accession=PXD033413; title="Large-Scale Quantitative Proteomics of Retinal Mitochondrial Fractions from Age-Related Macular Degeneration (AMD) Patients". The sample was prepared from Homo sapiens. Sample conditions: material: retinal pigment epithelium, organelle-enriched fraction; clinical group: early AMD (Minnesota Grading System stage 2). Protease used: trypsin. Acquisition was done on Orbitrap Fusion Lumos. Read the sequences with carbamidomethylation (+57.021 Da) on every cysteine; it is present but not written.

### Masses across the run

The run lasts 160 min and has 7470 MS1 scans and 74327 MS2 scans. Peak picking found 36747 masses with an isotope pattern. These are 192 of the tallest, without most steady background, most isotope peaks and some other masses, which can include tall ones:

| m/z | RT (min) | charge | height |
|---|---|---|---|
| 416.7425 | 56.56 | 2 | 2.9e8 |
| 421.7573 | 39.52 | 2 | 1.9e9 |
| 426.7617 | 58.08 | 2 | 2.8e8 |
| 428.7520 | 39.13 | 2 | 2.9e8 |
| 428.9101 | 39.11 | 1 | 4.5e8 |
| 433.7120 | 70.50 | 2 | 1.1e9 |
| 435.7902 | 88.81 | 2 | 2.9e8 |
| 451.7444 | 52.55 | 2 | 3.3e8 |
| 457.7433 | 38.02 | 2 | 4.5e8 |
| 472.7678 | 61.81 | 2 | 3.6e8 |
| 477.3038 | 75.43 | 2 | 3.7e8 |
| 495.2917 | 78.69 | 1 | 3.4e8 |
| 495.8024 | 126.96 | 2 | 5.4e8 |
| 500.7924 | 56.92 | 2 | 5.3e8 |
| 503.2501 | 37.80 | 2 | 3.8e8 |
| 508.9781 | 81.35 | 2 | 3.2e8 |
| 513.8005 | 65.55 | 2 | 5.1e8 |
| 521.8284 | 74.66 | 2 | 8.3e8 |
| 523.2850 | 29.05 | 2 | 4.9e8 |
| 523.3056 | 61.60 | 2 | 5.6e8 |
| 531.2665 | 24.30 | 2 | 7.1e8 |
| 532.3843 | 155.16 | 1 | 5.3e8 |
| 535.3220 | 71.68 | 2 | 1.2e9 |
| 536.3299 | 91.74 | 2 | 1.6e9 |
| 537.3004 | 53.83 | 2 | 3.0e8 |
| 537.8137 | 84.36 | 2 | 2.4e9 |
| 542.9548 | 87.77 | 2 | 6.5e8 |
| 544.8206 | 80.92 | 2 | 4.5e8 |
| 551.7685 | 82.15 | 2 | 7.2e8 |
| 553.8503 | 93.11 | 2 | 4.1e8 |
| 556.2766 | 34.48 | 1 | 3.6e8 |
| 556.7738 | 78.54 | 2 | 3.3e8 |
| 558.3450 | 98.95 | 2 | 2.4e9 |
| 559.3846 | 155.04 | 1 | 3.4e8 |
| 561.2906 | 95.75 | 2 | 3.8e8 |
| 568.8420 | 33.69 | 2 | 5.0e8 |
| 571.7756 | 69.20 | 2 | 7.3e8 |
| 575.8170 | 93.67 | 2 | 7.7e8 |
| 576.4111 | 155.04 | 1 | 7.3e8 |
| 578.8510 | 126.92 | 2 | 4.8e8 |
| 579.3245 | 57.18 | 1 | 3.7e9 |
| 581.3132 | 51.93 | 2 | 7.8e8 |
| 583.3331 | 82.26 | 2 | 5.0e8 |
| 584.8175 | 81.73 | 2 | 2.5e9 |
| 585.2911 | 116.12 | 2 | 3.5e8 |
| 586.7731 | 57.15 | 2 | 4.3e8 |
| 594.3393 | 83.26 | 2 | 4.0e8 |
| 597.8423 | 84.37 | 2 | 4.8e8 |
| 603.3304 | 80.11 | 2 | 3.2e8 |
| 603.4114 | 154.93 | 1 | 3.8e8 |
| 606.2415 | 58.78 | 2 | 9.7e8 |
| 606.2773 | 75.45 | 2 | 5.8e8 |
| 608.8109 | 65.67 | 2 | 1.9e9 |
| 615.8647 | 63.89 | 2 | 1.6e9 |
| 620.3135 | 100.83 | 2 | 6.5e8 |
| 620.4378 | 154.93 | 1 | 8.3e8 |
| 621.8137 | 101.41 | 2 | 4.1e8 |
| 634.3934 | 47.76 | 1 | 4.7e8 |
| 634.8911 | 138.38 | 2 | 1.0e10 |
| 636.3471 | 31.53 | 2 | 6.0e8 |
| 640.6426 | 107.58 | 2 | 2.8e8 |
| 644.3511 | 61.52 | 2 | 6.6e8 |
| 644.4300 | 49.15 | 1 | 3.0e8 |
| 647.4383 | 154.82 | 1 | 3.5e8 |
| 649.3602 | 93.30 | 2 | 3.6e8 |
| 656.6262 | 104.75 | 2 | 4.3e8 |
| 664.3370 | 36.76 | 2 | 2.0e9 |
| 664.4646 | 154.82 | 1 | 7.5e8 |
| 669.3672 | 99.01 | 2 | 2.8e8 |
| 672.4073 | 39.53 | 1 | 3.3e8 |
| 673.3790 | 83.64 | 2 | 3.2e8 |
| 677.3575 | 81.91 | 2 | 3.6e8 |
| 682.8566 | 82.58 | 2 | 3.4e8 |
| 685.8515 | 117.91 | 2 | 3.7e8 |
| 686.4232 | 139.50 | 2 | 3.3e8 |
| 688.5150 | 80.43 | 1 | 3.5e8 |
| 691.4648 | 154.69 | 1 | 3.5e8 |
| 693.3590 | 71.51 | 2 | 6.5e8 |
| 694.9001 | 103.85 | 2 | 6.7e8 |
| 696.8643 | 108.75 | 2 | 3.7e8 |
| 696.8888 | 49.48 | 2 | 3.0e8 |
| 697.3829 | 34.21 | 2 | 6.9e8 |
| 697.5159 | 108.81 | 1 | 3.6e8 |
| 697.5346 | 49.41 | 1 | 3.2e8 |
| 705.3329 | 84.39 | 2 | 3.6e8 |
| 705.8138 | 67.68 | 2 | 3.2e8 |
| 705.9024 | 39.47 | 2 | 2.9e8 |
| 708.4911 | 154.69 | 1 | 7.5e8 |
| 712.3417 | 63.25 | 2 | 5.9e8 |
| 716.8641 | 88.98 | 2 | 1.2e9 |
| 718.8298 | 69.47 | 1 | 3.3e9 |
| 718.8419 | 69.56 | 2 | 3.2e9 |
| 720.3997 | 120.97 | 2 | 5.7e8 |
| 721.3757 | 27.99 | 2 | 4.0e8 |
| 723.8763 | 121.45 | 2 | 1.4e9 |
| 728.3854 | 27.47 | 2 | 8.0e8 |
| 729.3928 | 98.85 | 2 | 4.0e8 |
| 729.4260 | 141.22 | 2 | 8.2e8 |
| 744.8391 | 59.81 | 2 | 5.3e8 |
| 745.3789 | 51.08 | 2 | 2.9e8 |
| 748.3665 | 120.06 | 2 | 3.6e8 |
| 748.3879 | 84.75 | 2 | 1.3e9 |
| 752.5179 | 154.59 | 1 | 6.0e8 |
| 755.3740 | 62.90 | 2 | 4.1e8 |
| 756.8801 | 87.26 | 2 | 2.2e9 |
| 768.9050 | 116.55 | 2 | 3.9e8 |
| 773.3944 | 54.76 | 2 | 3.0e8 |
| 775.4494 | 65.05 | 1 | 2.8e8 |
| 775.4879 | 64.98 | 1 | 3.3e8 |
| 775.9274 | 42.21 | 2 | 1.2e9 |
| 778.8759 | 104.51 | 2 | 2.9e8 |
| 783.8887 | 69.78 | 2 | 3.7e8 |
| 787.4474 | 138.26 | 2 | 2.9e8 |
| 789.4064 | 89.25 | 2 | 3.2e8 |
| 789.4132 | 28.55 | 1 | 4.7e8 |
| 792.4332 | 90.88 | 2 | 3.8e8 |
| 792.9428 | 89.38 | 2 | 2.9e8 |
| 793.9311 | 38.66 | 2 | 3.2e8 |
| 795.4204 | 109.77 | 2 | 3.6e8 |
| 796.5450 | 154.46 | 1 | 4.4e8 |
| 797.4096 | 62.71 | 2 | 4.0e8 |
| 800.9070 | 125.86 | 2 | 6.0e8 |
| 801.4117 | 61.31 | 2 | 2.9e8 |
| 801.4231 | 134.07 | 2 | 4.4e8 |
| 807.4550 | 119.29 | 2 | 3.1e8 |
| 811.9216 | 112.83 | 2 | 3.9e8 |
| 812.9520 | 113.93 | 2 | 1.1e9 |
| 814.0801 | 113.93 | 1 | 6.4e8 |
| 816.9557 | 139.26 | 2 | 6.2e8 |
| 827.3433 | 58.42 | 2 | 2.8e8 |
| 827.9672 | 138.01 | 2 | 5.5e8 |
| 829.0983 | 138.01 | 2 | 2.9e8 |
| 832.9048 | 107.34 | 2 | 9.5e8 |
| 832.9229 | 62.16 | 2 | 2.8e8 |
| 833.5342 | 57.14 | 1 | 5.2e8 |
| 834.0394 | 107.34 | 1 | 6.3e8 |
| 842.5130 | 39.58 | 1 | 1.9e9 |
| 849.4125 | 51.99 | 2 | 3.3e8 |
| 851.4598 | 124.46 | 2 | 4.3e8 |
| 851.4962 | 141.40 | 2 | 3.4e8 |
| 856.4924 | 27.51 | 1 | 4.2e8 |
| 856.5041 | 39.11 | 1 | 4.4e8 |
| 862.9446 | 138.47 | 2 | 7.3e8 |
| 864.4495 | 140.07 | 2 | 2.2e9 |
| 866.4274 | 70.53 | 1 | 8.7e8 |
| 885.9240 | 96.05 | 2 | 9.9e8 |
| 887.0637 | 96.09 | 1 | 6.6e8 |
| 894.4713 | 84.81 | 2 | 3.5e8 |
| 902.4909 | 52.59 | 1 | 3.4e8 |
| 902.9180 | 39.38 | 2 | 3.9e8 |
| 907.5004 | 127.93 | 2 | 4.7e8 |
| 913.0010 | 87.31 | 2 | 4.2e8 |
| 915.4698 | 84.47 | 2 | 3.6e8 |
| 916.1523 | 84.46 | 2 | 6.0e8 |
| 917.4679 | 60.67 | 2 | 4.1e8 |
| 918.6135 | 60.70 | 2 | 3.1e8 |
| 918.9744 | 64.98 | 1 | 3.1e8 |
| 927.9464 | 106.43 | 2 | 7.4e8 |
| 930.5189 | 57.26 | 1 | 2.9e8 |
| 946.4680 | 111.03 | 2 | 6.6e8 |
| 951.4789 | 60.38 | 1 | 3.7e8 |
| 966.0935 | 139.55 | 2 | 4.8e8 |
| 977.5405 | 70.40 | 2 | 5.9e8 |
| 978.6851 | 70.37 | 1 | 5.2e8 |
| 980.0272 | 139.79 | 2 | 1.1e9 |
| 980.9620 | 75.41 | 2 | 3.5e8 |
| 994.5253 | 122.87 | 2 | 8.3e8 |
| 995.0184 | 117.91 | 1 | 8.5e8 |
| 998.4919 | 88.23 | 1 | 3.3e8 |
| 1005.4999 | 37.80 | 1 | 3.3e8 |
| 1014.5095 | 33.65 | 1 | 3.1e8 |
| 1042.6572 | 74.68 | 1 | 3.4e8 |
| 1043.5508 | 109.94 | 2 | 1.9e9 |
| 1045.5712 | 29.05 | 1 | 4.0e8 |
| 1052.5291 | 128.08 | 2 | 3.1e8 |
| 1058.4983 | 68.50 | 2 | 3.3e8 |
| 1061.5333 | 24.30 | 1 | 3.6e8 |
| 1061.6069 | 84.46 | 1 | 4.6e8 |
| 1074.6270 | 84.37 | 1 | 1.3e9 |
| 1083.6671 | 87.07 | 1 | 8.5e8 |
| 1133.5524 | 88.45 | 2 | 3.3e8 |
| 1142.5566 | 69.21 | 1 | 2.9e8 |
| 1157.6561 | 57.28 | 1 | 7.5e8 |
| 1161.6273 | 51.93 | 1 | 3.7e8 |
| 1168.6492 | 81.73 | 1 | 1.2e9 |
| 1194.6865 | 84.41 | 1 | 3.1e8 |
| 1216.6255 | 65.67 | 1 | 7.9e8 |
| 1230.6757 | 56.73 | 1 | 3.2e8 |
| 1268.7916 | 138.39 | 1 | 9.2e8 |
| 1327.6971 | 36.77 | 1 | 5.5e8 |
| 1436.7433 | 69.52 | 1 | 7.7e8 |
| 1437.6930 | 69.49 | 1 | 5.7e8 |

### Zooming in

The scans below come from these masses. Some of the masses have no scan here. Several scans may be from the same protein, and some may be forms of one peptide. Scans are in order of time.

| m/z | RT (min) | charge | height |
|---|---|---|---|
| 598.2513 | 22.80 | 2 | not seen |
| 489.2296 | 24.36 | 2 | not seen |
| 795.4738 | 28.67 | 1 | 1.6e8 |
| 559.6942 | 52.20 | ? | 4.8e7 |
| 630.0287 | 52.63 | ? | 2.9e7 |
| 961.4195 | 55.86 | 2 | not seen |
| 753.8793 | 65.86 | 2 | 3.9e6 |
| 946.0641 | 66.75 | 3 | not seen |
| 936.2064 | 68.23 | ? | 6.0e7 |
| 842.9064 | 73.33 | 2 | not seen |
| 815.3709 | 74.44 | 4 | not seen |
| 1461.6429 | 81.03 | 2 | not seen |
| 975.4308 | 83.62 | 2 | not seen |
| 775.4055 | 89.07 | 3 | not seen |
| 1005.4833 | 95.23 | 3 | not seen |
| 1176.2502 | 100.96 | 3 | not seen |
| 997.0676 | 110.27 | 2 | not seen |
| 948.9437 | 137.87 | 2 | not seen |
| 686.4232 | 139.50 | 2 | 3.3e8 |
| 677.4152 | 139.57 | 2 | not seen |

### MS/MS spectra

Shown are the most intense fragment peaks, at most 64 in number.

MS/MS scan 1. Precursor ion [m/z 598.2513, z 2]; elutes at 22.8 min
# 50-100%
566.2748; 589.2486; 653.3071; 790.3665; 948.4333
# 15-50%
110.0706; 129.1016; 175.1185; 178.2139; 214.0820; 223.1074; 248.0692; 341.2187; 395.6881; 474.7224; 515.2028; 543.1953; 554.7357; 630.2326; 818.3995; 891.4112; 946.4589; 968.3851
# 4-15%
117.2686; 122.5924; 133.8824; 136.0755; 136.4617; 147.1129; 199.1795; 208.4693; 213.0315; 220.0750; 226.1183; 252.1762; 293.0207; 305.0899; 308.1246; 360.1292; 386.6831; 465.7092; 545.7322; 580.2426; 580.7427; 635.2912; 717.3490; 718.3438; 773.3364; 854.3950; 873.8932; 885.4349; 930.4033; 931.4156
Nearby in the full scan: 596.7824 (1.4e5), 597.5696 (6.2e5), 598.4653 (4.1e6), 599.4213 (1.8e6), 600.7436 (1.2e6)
Candidate sequences:
#1 SCGTHSPYMR | 99%
Protein: Autotaxin (ENPP2, Q13822)
Ions assigned:
| m/z | ion |
|---|---|
| 175.1185 | y1 |
| 566.2748 | y4 |
| 653.3071 | y5 |
| 790.3665 | y6 |
| 395.6881 | y6++ |
| 891.4112 | y7 |
| 948.4333 | y8 |
| 474.7224 | y8++ |
| 554.7357 | y9++ |
| 248.0692 | b2 |
| 305.0899 | b3 |
| 543.1953 | b5 |
| 630.2326 | b6 |
| 635.2912 | y5-H2O |
| 773.3364 | y6-NH3 |
| 386.6831 | y6-H2O++ |
| 931.4156 | y8-NH3 |
| 545.7322 | y9-H2O++ |
| 220.0750 | a2 |
| 515.2028 | a5 |
| 589.2486 | parent-H2O++ |
| 110.0706 | imm H |
| 136.0755 | imm Y |

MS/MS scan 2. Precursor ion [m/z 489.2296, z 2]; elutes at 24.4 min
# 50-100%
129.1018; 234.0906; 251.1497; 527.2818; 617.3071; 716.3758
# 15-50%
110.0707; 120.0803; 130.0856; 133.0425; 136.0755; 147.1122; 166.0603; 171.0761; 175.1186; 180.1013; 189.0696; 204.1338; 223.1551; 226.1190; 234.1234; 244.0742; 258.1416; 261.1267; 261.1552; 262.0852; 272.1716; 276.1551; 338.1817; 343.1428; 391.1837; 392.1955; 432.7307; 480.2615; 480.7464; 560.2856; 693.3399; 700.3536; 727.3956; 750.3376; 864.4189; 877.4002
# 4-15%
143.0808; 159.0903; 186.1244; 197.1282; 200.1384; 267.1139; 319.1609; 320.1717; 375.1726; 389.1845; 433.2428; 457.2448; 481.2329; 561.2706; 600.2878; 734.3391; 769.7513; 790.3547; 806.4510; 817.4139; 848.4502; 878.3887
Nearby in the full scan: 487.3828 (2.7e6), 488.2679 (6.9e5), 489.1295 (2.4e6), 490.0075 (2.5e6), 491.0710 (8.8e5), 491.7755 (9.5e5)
Candidate sequences:
#1 CTVGPAMNK | 99%
Protein: Hepatocyte growth factor receptor (MET, P08581)
Ions assigned:
| m/z | ion |
|---|---|
| 147.1122 | y1 |
| 261.1552 | y2 |
| 392.1955 | y3 |
| 560.2856 | y5 |
| 617.3071 | y6 |
| 716.3758 | y7 |
| 262.0852 | b2 |
| 129.1018 | y1-H2O |
| 130.0856 | y1-NH3 |
| 375.1726 | y3-NH3 |
| 244.0742 | b2-H2O |
| 343.1428 | b3-H2O |
| 133.0425 | a1 |
| 234.0906 | a2 |
| 226.1190 | internal GPA |

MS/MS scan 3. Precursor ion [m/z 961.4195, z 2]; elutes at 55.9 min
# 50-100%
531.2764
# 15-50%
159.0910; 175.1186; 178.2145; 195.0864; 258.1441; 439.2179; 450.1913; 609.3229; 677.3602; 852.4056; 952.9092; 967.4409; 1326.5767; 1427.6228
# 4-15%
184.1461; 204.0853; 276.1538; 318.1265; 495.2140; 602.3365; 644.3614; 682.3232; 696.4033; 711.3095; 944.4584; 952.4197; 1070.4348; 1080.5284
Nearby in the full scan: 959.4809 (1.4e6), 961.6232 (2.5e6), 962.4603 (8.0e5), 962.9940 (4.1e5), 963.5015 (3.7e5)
Candidate sequences:
#1 WNGHTDMIDQDGLYEK | 99%
Protein: Prenylcysteine oxidase 1 (PCYOX1, Q9UHG3)
Ions assigned:
| m/z | ion |
|---|---|
| 276.1538 | y2 |
| 439.2179 | y3 |
| 609.3229 | y5 |
| 852.4056 | y7 |
| 967.4409 | y8 |
| 1080.5284 | y9 |
| 1326.5767 | y11 |
| 1427.6228 | y12 |
| 495.2140 | b4 |
| 1070.4348 | b9 |
| 258.1441 | y2-H2O |
| 952.4197 | parent-H2O++ |
| 952.9092 | parent-NH3++ |
| 195.0864 | internal GH |
| 159.0910 | imm W |

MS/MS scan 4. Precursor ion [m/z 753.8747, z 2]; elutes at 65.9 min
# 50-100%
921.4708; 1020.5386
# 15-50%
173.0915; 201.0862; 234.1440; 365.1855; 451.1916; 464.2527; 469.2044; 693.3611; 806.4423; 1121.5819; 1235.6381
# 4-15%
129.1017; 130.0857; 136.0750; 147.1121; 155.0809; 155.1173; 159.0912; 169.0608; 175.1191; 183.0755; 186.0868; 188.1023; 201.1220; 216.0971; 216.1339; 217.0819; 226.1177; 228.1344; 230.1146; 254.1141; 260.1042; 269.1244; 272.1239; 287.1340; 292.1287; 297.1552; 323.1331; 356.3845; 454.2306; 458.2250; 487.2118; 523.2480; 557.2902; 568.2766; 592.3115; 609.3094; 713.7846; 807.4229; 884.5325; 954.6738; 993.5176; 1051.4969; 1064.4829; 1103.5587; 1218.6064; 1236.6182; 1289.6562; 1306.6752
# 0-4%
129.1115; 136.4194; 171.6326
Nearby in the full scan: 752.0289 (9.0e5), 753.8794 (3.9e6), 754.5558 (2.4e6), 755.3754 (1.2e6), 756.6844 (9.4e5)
Candidate sequences:
#1 EAANTVDITQVMSK | 99%
Protein: a variant or close relative of Regulator of G-protein signaling 9 (RGS9, O75916)
Ions assigned:
| m/z | ion |
|---|---|
| 147.1121 | y1 |
| 234.1440 | y2 |
| 365.1855 | y3 |
| 464.2527 | y4 |
| 592.3115 | y5 |
| 693.3611 | y6 |
| 806.4423 | y7 |
| 921.4708 | y8 |
| 1020.5386 | y9 |
| 1121.5819 | y10 |
| 1235.6381 | y11 |
| 1306.6752 | y12 |
| 201.0862 | b2 |
| 272.1239 | b3 |
| 487.2118 | b5 |
| 129.1017 | y1-H2O |
| 130.0857 | y1-NH3 |
| 216.1339 | y2-H2O |
| 1218.6064 | y11-NH3 |
| 609.3094 | y11-H2O++ |
| 1289.6562 | y12-NH3 |
| 183.0755 | b2-H2O |
| 254.1141 | b3-H2O |
| 469.2044 | b5-H2O |
| 568.2766 | b6-H2O |
| 173.0915 | a2 |
| 186.0868 | internal AN |
| 188.1023 | internal NT-CO |
| 201.1220 | internal TV |
| 216.0971 | internal NT |
| 228.1344 | internal QV |
| 230.1146 | internal TQ |
| 269.1244 | internal ANT-H2O |
| 287.1340 | internal ANT |
| 458.2250 | internal DITQ |

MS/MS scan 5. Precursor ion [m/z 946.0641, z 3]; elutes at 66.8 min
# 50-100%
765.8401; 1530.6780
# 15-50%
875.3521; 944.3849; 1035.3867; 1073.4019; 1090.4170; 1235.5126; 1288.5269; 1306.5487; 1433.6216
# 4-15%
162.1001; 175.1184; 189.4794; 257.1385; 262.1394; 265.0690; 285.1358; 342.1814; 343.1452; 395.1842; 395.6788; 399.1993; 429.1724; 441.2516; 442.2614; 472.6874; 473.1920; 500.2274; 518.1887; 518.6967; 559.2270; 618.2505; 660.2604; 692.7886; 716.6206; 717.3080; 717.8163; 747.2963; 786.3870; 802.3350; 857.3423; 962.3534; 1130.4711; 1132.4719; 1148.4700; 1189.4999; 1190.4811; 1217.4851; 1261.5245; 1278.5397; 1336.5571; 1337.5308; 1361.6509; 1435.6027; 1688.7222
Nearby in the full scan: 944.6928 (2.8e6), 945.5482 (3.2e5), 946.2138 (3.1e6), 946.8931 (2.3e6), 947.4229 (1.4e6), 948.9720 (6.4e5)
Candidate sequences:
#1 HFQSCSQCLSAPPFVQCGWCHDK | 99%
Protein: Hepatocyte growth factor receptor (MET, P08581)
Ions assigned:
| m/z | ion |
|---|---|
| 262.1394 | y2 |
| 399.1993 | y3 |
| 559.2270 | y4 |
| 802.3350 | y6 |
| 962.3534 | y7 |
| 1090.4170 | y8 |
| 1189.4999 | y9 |
| 1336.5571 | y10 |
| 1433.6216 | y11 |
| 717.3080 | y11++ |
| 1530.6780 | y12 |
| 765.8401 | y12++ |
| 1688.7222 | y14 |
| 285.1358 | b2 |
| 500.2274 | b4 |
| 660.2604 | b5 |
| 747.2963 | b6 |
| 875.3521 | b7 |
| 1035.3867 | b8 |
| 518.1887 | b8++ |
| 1148.4700 | b9 |
| 1235.5126 | b10 |
| 618.2505 | b10++ |
| 1306.5487 | b11 |
| 472.6874 | y7-H2O++ |
| 1073.4019 | y8-NH3 |
| 395.1842 | b3-H2O |
| 857.3423 | b7-H2O |
| 429.1724 | b7-H2O++ |
| 1130.4711 | b9-H2O |
| 1217.4851 | b10-H2O |
| 1288.5269 | b11-H2O |
| 257.1385 | a2 |
| 1278.5397 | a11 |
| 342.1814 | internal PPF |
| 441.2516 | internal PPFV |
| 717.8163 | y11++ 13C |

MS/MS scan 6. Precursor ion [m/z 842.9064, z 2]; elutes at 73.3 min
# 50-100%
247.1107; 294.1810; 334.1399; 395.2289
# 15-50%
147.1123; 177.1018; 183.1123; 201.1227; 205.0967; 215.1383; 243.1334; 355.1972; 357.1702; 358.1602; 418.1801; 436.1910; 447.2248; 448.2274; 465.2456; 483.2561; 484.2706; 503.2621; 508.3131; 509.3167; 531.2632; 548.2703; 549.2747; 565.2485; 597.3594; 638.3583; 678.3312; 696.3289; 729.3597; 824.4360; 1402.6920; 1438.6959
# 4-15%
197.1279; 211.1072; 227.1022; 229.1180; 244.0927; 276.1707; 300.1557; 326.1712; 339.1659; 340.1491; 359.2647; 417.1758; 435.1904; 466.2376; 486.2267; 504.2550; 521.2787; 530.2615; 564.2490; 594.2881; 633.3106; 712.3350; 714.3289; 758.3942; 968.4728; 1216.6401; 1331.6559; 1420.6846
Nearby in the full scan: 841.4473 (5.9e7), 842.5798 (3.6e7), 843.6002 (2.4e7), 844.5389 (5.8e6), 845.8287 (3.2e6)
Candidate sequences:
#1 EVELNELEPEKQPM | 85%
#2 something unlisted | 15%
Protein: Amino acid transporter heavy chain SLC3A2 (SLC3A2, P08195)
Ions assigned:
| m/z | ion |
|---|---|
| 247.1107 | y2 |
| 503.2621 | y4 |
| 729.3597 | y6 |
| 229.1180 | b2 |
| 358.1602 | b3 |
| 714.3289 | b6 |
| 1438.6959 | b12 |
| 712.3350 | y6-NH3 |
| 211.1072 | b2-H2O |
| 340.1491 | b3-H2O |
| 1420.6846 | b12-H2O |
| 201.1227 | a2 |
| 355.1972 | internal PEK |
| 483.2561 | internal PEKQ |

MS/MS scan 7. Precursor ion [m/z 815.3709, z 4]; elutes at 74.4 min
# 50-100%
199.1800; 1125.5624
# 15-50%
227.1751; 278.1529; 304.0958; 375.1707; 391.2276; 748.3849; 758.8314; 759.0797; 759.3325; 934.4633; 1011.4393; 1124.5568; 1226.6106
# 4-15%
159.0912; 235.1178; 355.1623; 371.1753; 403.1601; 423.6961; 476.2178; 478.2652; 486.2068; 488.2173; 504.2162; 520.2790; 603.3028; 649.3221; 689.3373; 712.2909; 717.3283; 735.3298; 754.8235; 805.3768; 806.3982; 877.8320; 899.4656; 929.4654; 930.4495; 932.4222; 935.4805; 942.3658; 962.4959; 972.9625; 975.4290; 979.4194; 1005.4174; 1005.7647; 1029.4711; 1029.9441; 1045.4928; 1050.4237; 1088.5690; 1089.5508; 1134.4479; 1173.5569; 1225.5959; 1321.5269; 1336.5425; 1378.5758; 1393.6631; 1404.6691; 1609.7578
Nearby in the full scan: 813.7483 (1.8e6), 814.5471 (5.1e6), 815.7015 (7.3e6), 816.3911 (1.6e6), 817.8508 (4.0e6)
Candidate sequences:
#1 ILPHRPDNEESCNSSEDESKWVEELMK | 90%
Protein: Autotaxin (ENPP2, Q13822)
Ions assigned:
| m/z | ion |
|---|---|
| 278.1529 | y2 |
| 520.2790 | y4 |
| 649.3221 | y5 |
| 748.3849 | y6 |
| 934.4633 | y7 |
| 1393.6631 | y11 |
| 1609.7578 | y13 |
| 805.3768 | y13++ |
| 1321.5269 | y22++ |
| 1011.4393 | y25+++ |
| 758.8314 | y25++++ |
| 227.1751 | b2 |
| 199.1800 | a2 |
| 603.3028 | internal PHRPD |
| 159.0912 | imm W |
| 759.0797 | y25++++ 13C |
| 759.3325 | y25++++ 13C2 |

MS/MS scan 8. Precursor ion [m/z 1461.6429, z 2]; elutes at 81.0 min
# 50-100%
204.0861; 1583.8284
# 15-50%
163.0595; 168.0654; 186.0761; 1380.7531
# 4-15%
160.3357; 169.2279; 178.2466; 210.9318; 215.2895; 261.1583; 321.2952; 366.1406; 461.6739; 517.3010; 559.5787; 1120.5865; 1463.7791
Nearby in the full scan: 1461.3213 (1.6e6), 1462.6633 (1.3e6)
Candidate sequences: none found

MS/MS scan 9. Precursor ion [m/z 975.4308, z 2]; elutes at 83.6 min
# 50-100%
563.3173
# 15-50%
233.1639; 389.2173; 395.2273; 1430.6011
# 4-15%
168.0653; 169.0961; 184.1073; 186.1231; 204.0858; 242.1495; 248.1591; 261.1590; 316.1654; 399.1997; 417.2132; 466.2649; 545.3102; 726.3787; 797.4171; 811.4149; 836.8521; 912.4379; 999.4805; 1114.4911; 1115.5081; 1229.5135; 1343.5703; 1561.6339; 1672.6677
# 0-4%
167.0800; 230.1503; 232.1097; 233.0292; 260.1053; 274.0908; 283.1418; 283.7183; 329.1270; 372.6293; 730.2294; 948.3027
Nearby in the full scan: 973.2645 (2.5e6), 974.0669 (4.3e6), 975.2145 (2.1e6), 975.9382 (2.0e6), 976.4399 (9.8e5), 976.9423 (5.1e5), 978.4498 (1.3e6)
Candidate sequences:
#1 FLQMSNDDSDAYPAFTK | 99%
Protein: 2-oxoglutarate dehydrogenase-like, mitochondrial (OGDHL, Q9ULD0)
Ions assigned:
| m/z | ion |
|---|---|
| 248.1591 | y2 |
| 395.2273 | y3 |
| 466.2649 | y4 |
| 563.3173 | y5 |
| 726.3787 | y6 |
| 797.4171 | y7 |
| 912.4379 | y8 |
| 999.4805 | y9 |
| 1114.4911 | y10 |
| 1343.5703 | y12 |
| 1430.6011 | y13 |
| 1561.6339 | y14 |
| 261.1590 | b2 |
| 389.2173 | b3 |
| 230.1503 | y2-H2O |
| 545.3102 | y5-H2O |
| 1672.6677 | y15-NH3 |
| 233.1639 | a2 |
| 169.0961 | internal PA |
| 232.1097 | internal QM-CO |
| 242.1495 | internal LQ |
| 260.1053 | internal QM |
| 316.1654 | internal PAF |
| 417.2132 | internal PAFT |

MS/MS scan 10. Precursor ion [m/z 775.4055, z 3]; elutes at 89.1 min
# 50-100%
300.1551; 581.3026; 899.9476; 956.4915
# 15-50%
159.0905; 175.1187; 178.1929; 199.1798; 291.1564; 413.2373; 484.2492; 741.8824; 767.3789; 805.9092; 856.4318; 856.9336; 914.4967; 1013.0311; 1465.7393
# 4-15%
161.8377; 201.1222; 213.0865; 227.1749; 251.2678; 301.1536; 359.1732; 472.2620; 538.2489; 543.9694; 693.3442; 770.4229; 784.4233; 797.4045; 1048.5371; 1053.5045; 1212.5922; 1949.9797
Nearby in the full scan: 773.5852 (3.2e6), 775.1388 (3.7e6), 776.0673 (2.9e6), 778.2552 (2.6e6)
Candidate sequences:
#1 ADLLLSTQPGREEGSPLELE[+14.0157]R | 20%
#2 ADLLLSTQPGREEGSPLE[+14.0157]LER | 15%
#3 something unlisted | 65%
Protein: Amino acid transporter heavy chain SLC3A2 (SLC3A2, P08195), if the peptide is right
Ions assigned for the leading candidate:
| m/z | ion |
|---|---|
| 175.1187 | y1 |
| 914.4967 | y8 |
| 741.8824 | y13++ |
| 805.9092 | y14++ |
| 856.4318 | y15++ |
| 899.9476 | y16++ |
| 956.4915 | y17++ |
| 1013.0311 | y18++ |
| 300.1551 | b3 |
| 413.2373 | b4 |
| 301.1536 | y2-NH3 |
| 199.1798 | internal LL-CO |
| 201.1222 | internal LS |
| 227.1749 | internal LL |
| 856.9336 | y15++ 13C |

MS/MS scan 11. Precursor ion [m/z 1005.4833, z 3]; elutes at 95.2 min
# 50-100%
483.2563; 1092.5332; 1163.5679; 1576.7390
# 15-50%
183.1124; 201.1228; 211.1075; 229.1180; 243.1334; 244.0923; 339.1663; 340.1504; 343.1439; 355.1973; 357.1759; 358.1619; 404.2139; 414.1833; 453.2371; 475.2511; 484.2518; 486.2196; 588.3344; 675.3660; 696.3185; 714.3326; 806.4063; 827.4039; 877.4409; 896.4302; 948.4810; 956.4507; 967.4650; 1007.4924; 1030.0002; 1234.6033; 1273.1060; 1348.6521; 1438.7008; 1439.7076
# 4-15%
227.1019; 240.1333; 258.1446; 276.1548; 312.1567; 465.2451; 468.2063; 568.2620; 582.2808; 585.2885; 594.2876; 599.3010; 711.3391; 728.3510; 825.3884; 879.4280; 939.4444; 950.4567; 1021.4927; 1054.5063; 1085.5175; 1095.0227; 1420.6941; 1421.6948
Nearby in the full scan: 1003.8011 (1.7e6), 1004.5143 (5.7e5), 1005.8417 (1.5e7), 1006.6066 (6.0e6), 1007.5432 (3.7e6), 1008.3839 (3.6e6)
Relative to scan 6, the neutral mass is about 1329.63 Da heavier. Shared peaks include that scan's b2, b3, b6 and b12. Moved by the same mass: scan 6's y2 to 1576.7390 (y17 here).
Candidate sequences:
#1 EVELNELEPEKQPMNAASGAAMSLAGAEK | 99%
Protein: Amino acid transporter heavy chain SLC3A2 (SLC3A2, P08195)
Ions assigned:
| m/z | ion |
|---|---|
| 276.1548 | y2 |
| 404.2139 | y4 |
| 475.2511 | y5 |
| 588.3344 | y6 |
| 675.3660 | y7 |
| 806.4063 | y8 |
| 877.4409 | y9 |
| 948.4810 | y10 |
| 1092.5332 | y12 |
| 1163.5679 | y13 |
| 1234.6033 | y14 |
| 1348.6521 | y15 |
| 1576.7390 | y17 |
| 1030.0002 | y21++ |
| 229.1180 | b2 |
| 358.1619 | b3 |
| 585.2885 | b5 |
| 714.3326 | b6 |
| 827.4039 | b7 |
| 956.4507 | b8 |
| 1438.7008 | b12 |
| 258.1446 | y2-H2O |
| 1021.4927 | y21-NH3++ |
| 1085.5175 | y22-H2O++ |
| 211.1075 | b2-H2O |
| 340.1504 | b3-H2O |
| 453.2371 | b4-H2O |
| 568.2620 | b5-NH3 |
| 696.3185 | b6-H2O |
| 1420.6941 | b12-H2O |
| 711.3391 | b12-NH3++ |
| 825.3884 | b14-NH3++ |
| 201.1228 | a2 |
| 227.1019 | internal EP |
| 243.1334 | internal EL |
| 244.0923 | internal NE |
| 339.1663 | internal ELN-H2O |
| 343.1439 | internal PMN |
| 355.1973 | internal PEK |
| 357.1759 | internal ELN |
| 414.1833 | internal PMNA |
| 483.2563 | internal PEKQ |
| 486.2196 | internal ELNE |
| 1421.6948 | b12-H2O 13C |
| 1439.7076 | b12 13C |

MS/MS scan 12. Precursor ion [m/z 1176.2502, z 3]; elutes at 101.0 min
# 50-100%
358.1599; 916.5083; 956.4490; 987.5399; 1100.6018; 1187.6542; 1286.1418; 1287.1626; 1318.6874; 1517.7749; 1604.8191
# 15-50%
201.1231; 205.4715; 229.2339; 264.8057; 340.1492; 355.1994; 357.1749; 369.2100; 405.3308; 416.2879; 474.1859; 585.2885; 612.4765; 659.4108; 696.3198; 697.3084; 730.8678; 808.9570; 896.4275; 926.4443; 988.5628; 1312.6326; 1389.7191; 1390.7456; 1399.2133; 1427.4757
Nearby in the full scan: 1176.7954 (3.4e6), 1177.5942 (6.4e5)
Compared with scan 11, the neutral mass is about 512.30 Da heavier. Recurring here: that scan's b3, b5 and b8. Shifted by that mass: that scan's y4 to 916.5083 (y9 here), y5 to 987.5399 (y10 here), y7 to 1187.6542 (y12 here), y8 to 1318.6874 (y13 here), y9 to 1389.7191 (y14 here).
Candidate sequences:
#1 EVELNELEPEKQPMNAASGAAMSLAGAEKN[+0.9840]GLVK | 70%
#2 something unlisted | 30%
Protein: Amino acid transporter heavy chain SLC3A2 (SLC3A2, P08195), if the peptide is right
Ions assigned:
| m/z | ion |
|---|---|
| 416.2879 | y4 |
| 659.4108 | y6 |
| 916.5083 | y9 |
| 987.5399 | y10 |
| 1187.6542 | y12 |
| 1318.6874 | y13 |
| 1389.7191 | y14 |
| 1517.7749 | y16 |
| 1604.8191 | y17 |
| 1286.1418 | y26++ |
| 358.1599 | b3 |
| 585.2885 | b5 |
| 956.4490 | b8 |
| 926.4443 | b16++ |
| 340.1492 | b3-H2O |
| 696.3198 | b6-H2O |
| 697.3084 | b6-NH3 |
| 201.1231 | a2 |
| 357.1749 | internal ELN |

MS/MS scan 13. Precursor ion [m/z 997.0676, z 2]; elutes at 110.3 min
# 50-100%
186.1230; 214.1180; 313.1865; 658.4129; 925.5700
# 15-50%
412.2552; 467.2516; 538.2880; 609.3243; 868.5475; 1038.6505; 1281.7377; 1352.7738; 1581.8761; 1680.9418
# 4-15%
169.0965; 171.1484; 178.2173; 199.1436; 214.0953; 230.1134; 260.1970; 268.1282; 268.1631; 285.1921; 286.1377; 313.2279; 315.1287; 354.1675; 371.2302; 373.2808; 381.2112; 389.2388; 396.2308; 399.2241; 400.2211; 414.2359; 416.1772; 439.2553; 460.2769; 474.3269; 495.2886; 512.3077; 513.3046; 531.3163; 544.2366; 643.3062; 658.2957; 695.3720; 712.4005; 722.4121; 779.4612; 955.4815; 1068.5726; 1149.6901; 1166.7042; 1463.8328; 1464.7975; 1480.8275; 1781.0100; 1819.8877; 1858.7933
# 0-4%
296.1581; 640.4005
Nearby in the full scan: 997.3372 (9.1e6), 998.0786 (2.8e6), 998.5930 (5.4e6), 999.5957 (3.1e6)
Candidate sequences:
#1 NVVVTQADQIGPLPSTLIK | 99%
Protein: Thioredoxin domain-containing protein 15 (TXNDC15, Q96J42)
Ions assigned:
| m/z | ion |
|---|---|
| 260.1970 | y2 |
| 373.2808 | y3 |
| 474.3269 | y4 |
| 658.4129 | y6 |
| 868.5475 | y8 |
| 925.5700 | y9 |
| 1038.6505 | y10 |
| 1166.7042 | y11 |
| 1281.7377 | y12 |
| 1352.7738 | y13 |
| 1480.8275 | y14 |
| 1581.8761 | y15 |
| 1680.9418 | y16 |
| 214.1180 | b2 |
| 313.1865 | b3 |
| 412.2552 | b4 |
| 513.3046 | b5 |
| 712.4005 | b7 |
| 955.4815 | b9 |
| 1068.5726 | b10 |
| 640.4005 | y6-H2O |
| 1149.6901 | y11-NH3 |
| 296.1581 | b3-NH3 |
| 495.2886 | b5-H2O |
| 695.3720 | b7-NH3 |
| 186.1230 | a2 |
| 285.1921 | a3 |
| 171.1484 | internal VV-CO |
| 199.1436 | internal VV |
| 230.1134 | internal TQ |
| 268.1282 | internal PST-H2O |
| 268.1631 | internal IGP |
| 286.1377 | internal PST |
| 315.1287 | internal QAD |
| 399.2241 | internal LPST |
| 400.2211 | internal VTQA |
| 416.1772 | internal TQAD |
| 512.3077 | internal PSTLI |

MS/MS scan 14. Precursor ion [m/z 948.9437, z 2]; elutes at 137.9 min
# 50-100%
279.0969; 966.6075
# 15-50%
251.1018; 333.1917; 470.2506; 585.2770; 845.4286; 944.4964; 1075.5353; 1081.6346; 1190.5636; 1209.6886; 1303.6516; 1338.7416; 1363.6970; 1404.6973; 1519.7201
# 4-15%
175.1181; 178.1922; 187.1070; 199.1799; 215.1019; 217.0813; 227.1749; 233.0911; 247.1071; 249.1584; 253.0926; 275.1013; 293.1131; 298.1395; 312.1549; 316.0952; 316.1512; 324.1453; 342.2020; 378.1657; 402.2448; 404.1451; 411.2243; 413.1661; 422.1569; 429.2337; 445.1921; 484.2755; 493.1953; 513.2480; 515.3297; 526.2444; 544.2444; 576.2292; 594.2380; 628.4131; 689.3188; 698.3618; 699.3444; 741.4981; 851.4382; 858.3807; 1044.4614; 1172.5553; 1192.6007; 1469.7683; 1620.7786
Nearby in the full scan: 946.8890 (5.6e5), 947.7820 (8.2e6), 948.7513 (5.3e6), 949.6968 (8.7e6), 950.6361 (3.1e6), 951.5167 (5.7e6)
Candidate sequences:
#1 YDVDTLDMVFLDHWK | 99%
Protein: Catechol O-methyltransferase (COMT, P21964)
Ions assigned:
| m/z | ion |
|---|---|
| 333.1917 | y2 |
| 470.2506 | y3 |
| 585.2770 | y4 |
| 698.3618 | y5 |
| 845.4286 | y6 |
| 944.4964 | y7 |
| 1075.5353 | y8 |
| 1190.5636 | y9 |
| 1303.6516 | y10 |
| 1404.6973 | y11 |
| 1519.7201 | y12 |
| 279.0969 | b2 |
| 378.1657 | b3 |
| 493.1953 | b4 |
| 594.2380 | b5 |
| 1172.5553 | y9-H2O |
| 576.2292 | b5-H2O |
| 689.3188 | b6-H2O |
| 251.1018 | a2 |
| 187.1070 | internal DV-CO |
| 215.1019 | internal DV |
| 217.0813 | internal DT |
| 253.0926 | internal DH |
| 298.1395 | internal VDT-H2O |
| 316.1512 | internal VDT |
| 324.1453 | internal HW |
| 429.2337 | internal VDTL |
| 445.1921 | internal DTLD |
| 513.2480 | internal FLDH |

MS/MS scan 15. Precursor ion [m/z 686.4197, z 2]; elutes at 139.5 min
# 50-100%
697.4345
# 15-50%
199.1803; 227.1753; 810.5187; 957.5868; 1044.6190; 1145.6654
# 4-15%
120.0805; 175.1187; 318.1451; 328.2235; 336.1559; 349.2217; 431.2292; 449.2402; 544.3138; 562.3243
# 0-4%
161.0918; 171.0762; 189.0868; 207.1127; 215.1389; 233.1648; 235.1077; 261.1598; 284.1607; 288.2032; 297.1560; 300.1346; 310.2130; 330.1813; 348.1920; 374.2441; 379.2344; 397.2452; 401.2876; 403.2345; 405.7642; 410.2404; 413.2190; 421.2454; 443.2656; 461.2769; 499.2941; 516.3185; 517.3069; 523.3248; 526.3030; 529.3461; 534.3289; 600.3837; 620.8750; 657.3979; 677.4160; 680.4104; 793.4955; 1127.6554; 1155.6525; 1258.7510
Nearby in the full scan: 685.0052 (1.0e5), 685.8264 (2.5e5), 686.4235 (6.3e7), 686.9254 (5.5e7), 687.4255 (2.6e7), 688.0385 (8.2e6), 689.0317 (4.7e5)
Candidate sequences:
#1 LLTSFLPAQLLR | 99%
Protein: Amino acid transporter heavy chain SLC3A2 (SLC3A2, P08195)
Ions assigned:
| m/z | ion |
|---|---|
| 175.1187 | y1 |
| 288.2032 | y2 |
| 401.2876 | y3 |
| 529.3461 | y4 |
| 600.3837 | y5 |
| 697.4345 | y6 |
| 349.2217 | y6++ |
| 810.5187 | y7 |
| 405.7642 | y7++ |
| 957.5868 | y8 |
| 1044.6190 | y9 |
| 1145.6654 | y10 |
| 1258.7510 | y11 |
| 227.1753 | b2 |
| 328.2235 | b3 |
| 562.3243 | b5 |
| 680.4104 | y6-NH3 |
| 793.4955 | y7-NH3 |
| 1127.6554 | y10-H2O |
| 620.8750 | y11-H2O++ |
| 310.2130 | b3-H2O |
| 397.2452 | b4-H2O |
| 544.3138 | b5-H2O |
| 657.3979 | b6-H2O |
| 199.1803 | a2 |
| 534.3289 | a5 |
| 677.4160 | parent-H2O++ |
| 161.0918 | internal TS-CO |
| 171.0762 | internal TS-H2O |
| 189.0868 | internal TS |
| 207.1127 | internal SF-CO |
| 215.1389 | internal LT |
| 233.1648 | internal FL-CO |
| 235.1077 | internal SF |
| 261.1598 | internal FL |
| 297.1560 | internal PAQ |
| 318.1451 | internal TSF-H2O |
| 330.1813 | internal SFL-H2O |
| 336.1559 | internal TSF |
| 348.1920 | internal SFL |
| 410.2404 | internal LPAQ |
| 449.2402 | internal LTSF |
| 523.3248 | internal PAQLL |
| 120.0805 | imm F |

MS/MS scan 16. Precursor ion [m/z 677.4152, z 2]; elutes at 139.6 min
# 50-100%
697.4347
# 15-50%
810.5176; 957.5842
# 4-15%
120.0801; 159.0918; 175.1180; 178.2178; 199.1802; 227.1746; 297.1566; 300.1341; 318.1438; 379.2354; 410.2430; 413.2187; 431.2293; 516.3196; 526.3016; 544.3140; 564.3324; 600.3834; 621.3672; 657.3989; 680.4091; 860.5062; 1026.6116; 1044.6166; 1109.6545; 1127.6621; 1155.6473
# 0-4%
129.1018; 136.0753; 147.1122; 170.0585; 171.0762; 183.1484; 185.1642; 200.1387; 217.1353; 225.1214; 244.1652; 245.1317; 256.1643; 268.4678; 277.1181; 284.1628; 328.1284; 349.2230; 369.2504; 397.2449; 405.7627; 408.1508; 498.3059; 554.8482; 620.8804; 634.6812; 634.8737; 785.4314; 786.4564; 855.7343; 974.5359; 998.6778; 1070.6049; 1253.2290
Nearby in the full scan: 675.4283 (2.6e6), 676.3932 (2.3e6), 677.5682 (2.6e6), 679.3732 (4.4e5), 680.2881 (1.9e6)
Against scan 15, this peptide measures about 18.01 Da lighter. Shared peaks include that scan's y1, y5, y6, y6++, y7, y7++, y8 and y9. Moved by the same mass: scan 15's b5 to 544.3140, y10 to 1127.6621.
Candidate sequences:
#1 LLT[-18.0106]SFLPAQLLR | 65%
#2 LLTS[-18.0106]FLPAQLLR | 25%
Protein: Amino acid transporter heavy chain SLC3A2 (SLC3A2, P08195)
Ions assigned for the leading candidate:
| m/z | ion |
|---|---|
| 175.1180 | y1 |
| 600.3834 | y5 |
| 697.4347 | y6 |
| 349.2230 | y6++ |
| 810.5176 | y7 |
| 405.7627 | y7++ |
| 957.5842 | y8 |
| 1044.6166 | y9 |
| 1127.6621 | y10 |
| 564.3324 | y10++ |
| 620.8804 | y11++ |
| 227.1746 | b2 |
| 397.2449 | b4 |
| 544.3140 | b5 |
| 657.3989 | b6 |
| 680.4091 | y6-NH3 |
| 1026.6116 | y9-H2O |
| 1109.6545 | y10-H2O |
| 379.2354 | b4-H2O |
| 526.3016 | b5-H2O |
| 199.1802 | a2 |
| 369.2504 | a4 |
| 516.3196 | a5 |
| 171.0762 | internal T[-18.0106]S |
| 284.1628 | internal LT[-18.0106]S |
| 297.1566 | internal PAQ |
| 300.1341 | internal T[-18.0106]SF-H2O |
| 318.1438 | internal T[-18.0106]SF |
| 410.2430 | internal LPAQ |
| 431.2293 | internal LT[-18.0106]SF |
| 120.0801 | imm F |

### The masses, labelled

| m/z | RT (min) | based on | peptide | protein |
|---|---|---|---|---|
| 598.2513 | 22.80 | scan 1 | SCGTHSPYMR | ENPP2 |
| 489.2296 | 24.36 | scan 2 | CTVGPAMNK | MET |
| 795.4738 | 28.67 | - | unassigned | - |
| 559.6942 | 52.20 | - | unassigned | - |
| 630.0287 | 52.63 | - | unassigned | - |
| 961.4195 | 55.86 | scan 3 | WNGHTDMIDQDGLYEK | PCYOX1 |
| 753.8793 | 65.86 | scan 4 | EAANTVDITQVMSK | a variant or close relative of RGS9 |
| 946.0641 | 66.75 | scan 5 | HFQSCSQCLSAPPFVQCGWCHDK | MET |
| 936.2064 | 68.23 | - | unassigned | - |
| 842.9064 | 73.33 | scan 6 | EVELNELEPEKQPM | SLC3A2 |
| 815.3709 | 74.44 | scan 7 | ILPHRPDNEESCNSSEDESKWVEELMK | ENPP2 |
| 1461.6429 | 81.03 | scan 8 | unassigned | - |
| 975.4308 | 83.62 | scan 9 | FLQMSNDDSDAYPAFTK | OGDHL |
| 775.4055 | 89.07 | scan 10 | ADLLLSTQPGREEGSPLELE[+14.0157]R (only a guess) | SLC3A2, if the peptide is right |
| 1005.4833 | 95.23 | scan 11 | EVELNELEPEKQPMNAASGAAMSLAGAEK | SLC3A2 |
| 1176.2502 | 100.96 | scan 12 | EVELNELEPEKQPMNAASGAAMSLAGAEKN[+0.9840]GLVK (uncertain) | SLC3A2, if the peptide is right |
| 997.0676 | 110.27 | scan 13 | NVVVTQADQIGPLPSTLIK | TXNDC15 |
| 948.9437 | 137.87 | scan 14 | YDVDTLDMVFLDHWK | COMT |
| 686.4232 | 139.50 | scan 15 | LLTSFLPAQLLR | SLC3A2 |
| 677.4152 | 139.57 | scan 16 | LLT[-18.0106]SFLPAQLLR (site uncertain) | SLC3A2 |

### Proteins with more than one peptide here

- Scans 1 and 7: 2 peptides of Autotaxin (ENPP2, Q13822). These scans cover residues 194-203 and 795-821 of its 863 residues.
- Scans 2 and 5: 2 peptides of Hepatocyte growth factor receptor (MET, P08581). These scans cover residues 522-544 and 624-632 of its 1390 residues.
- Scans 6, 11, 15 and 16: 3 peptides of Amino acid transporter heavy chain SLC3A2 (SLC3A2, P08195). These scans cover residues 112-140 and 440-451 of its 630 residues. Scans 10 and 12 may belong here too.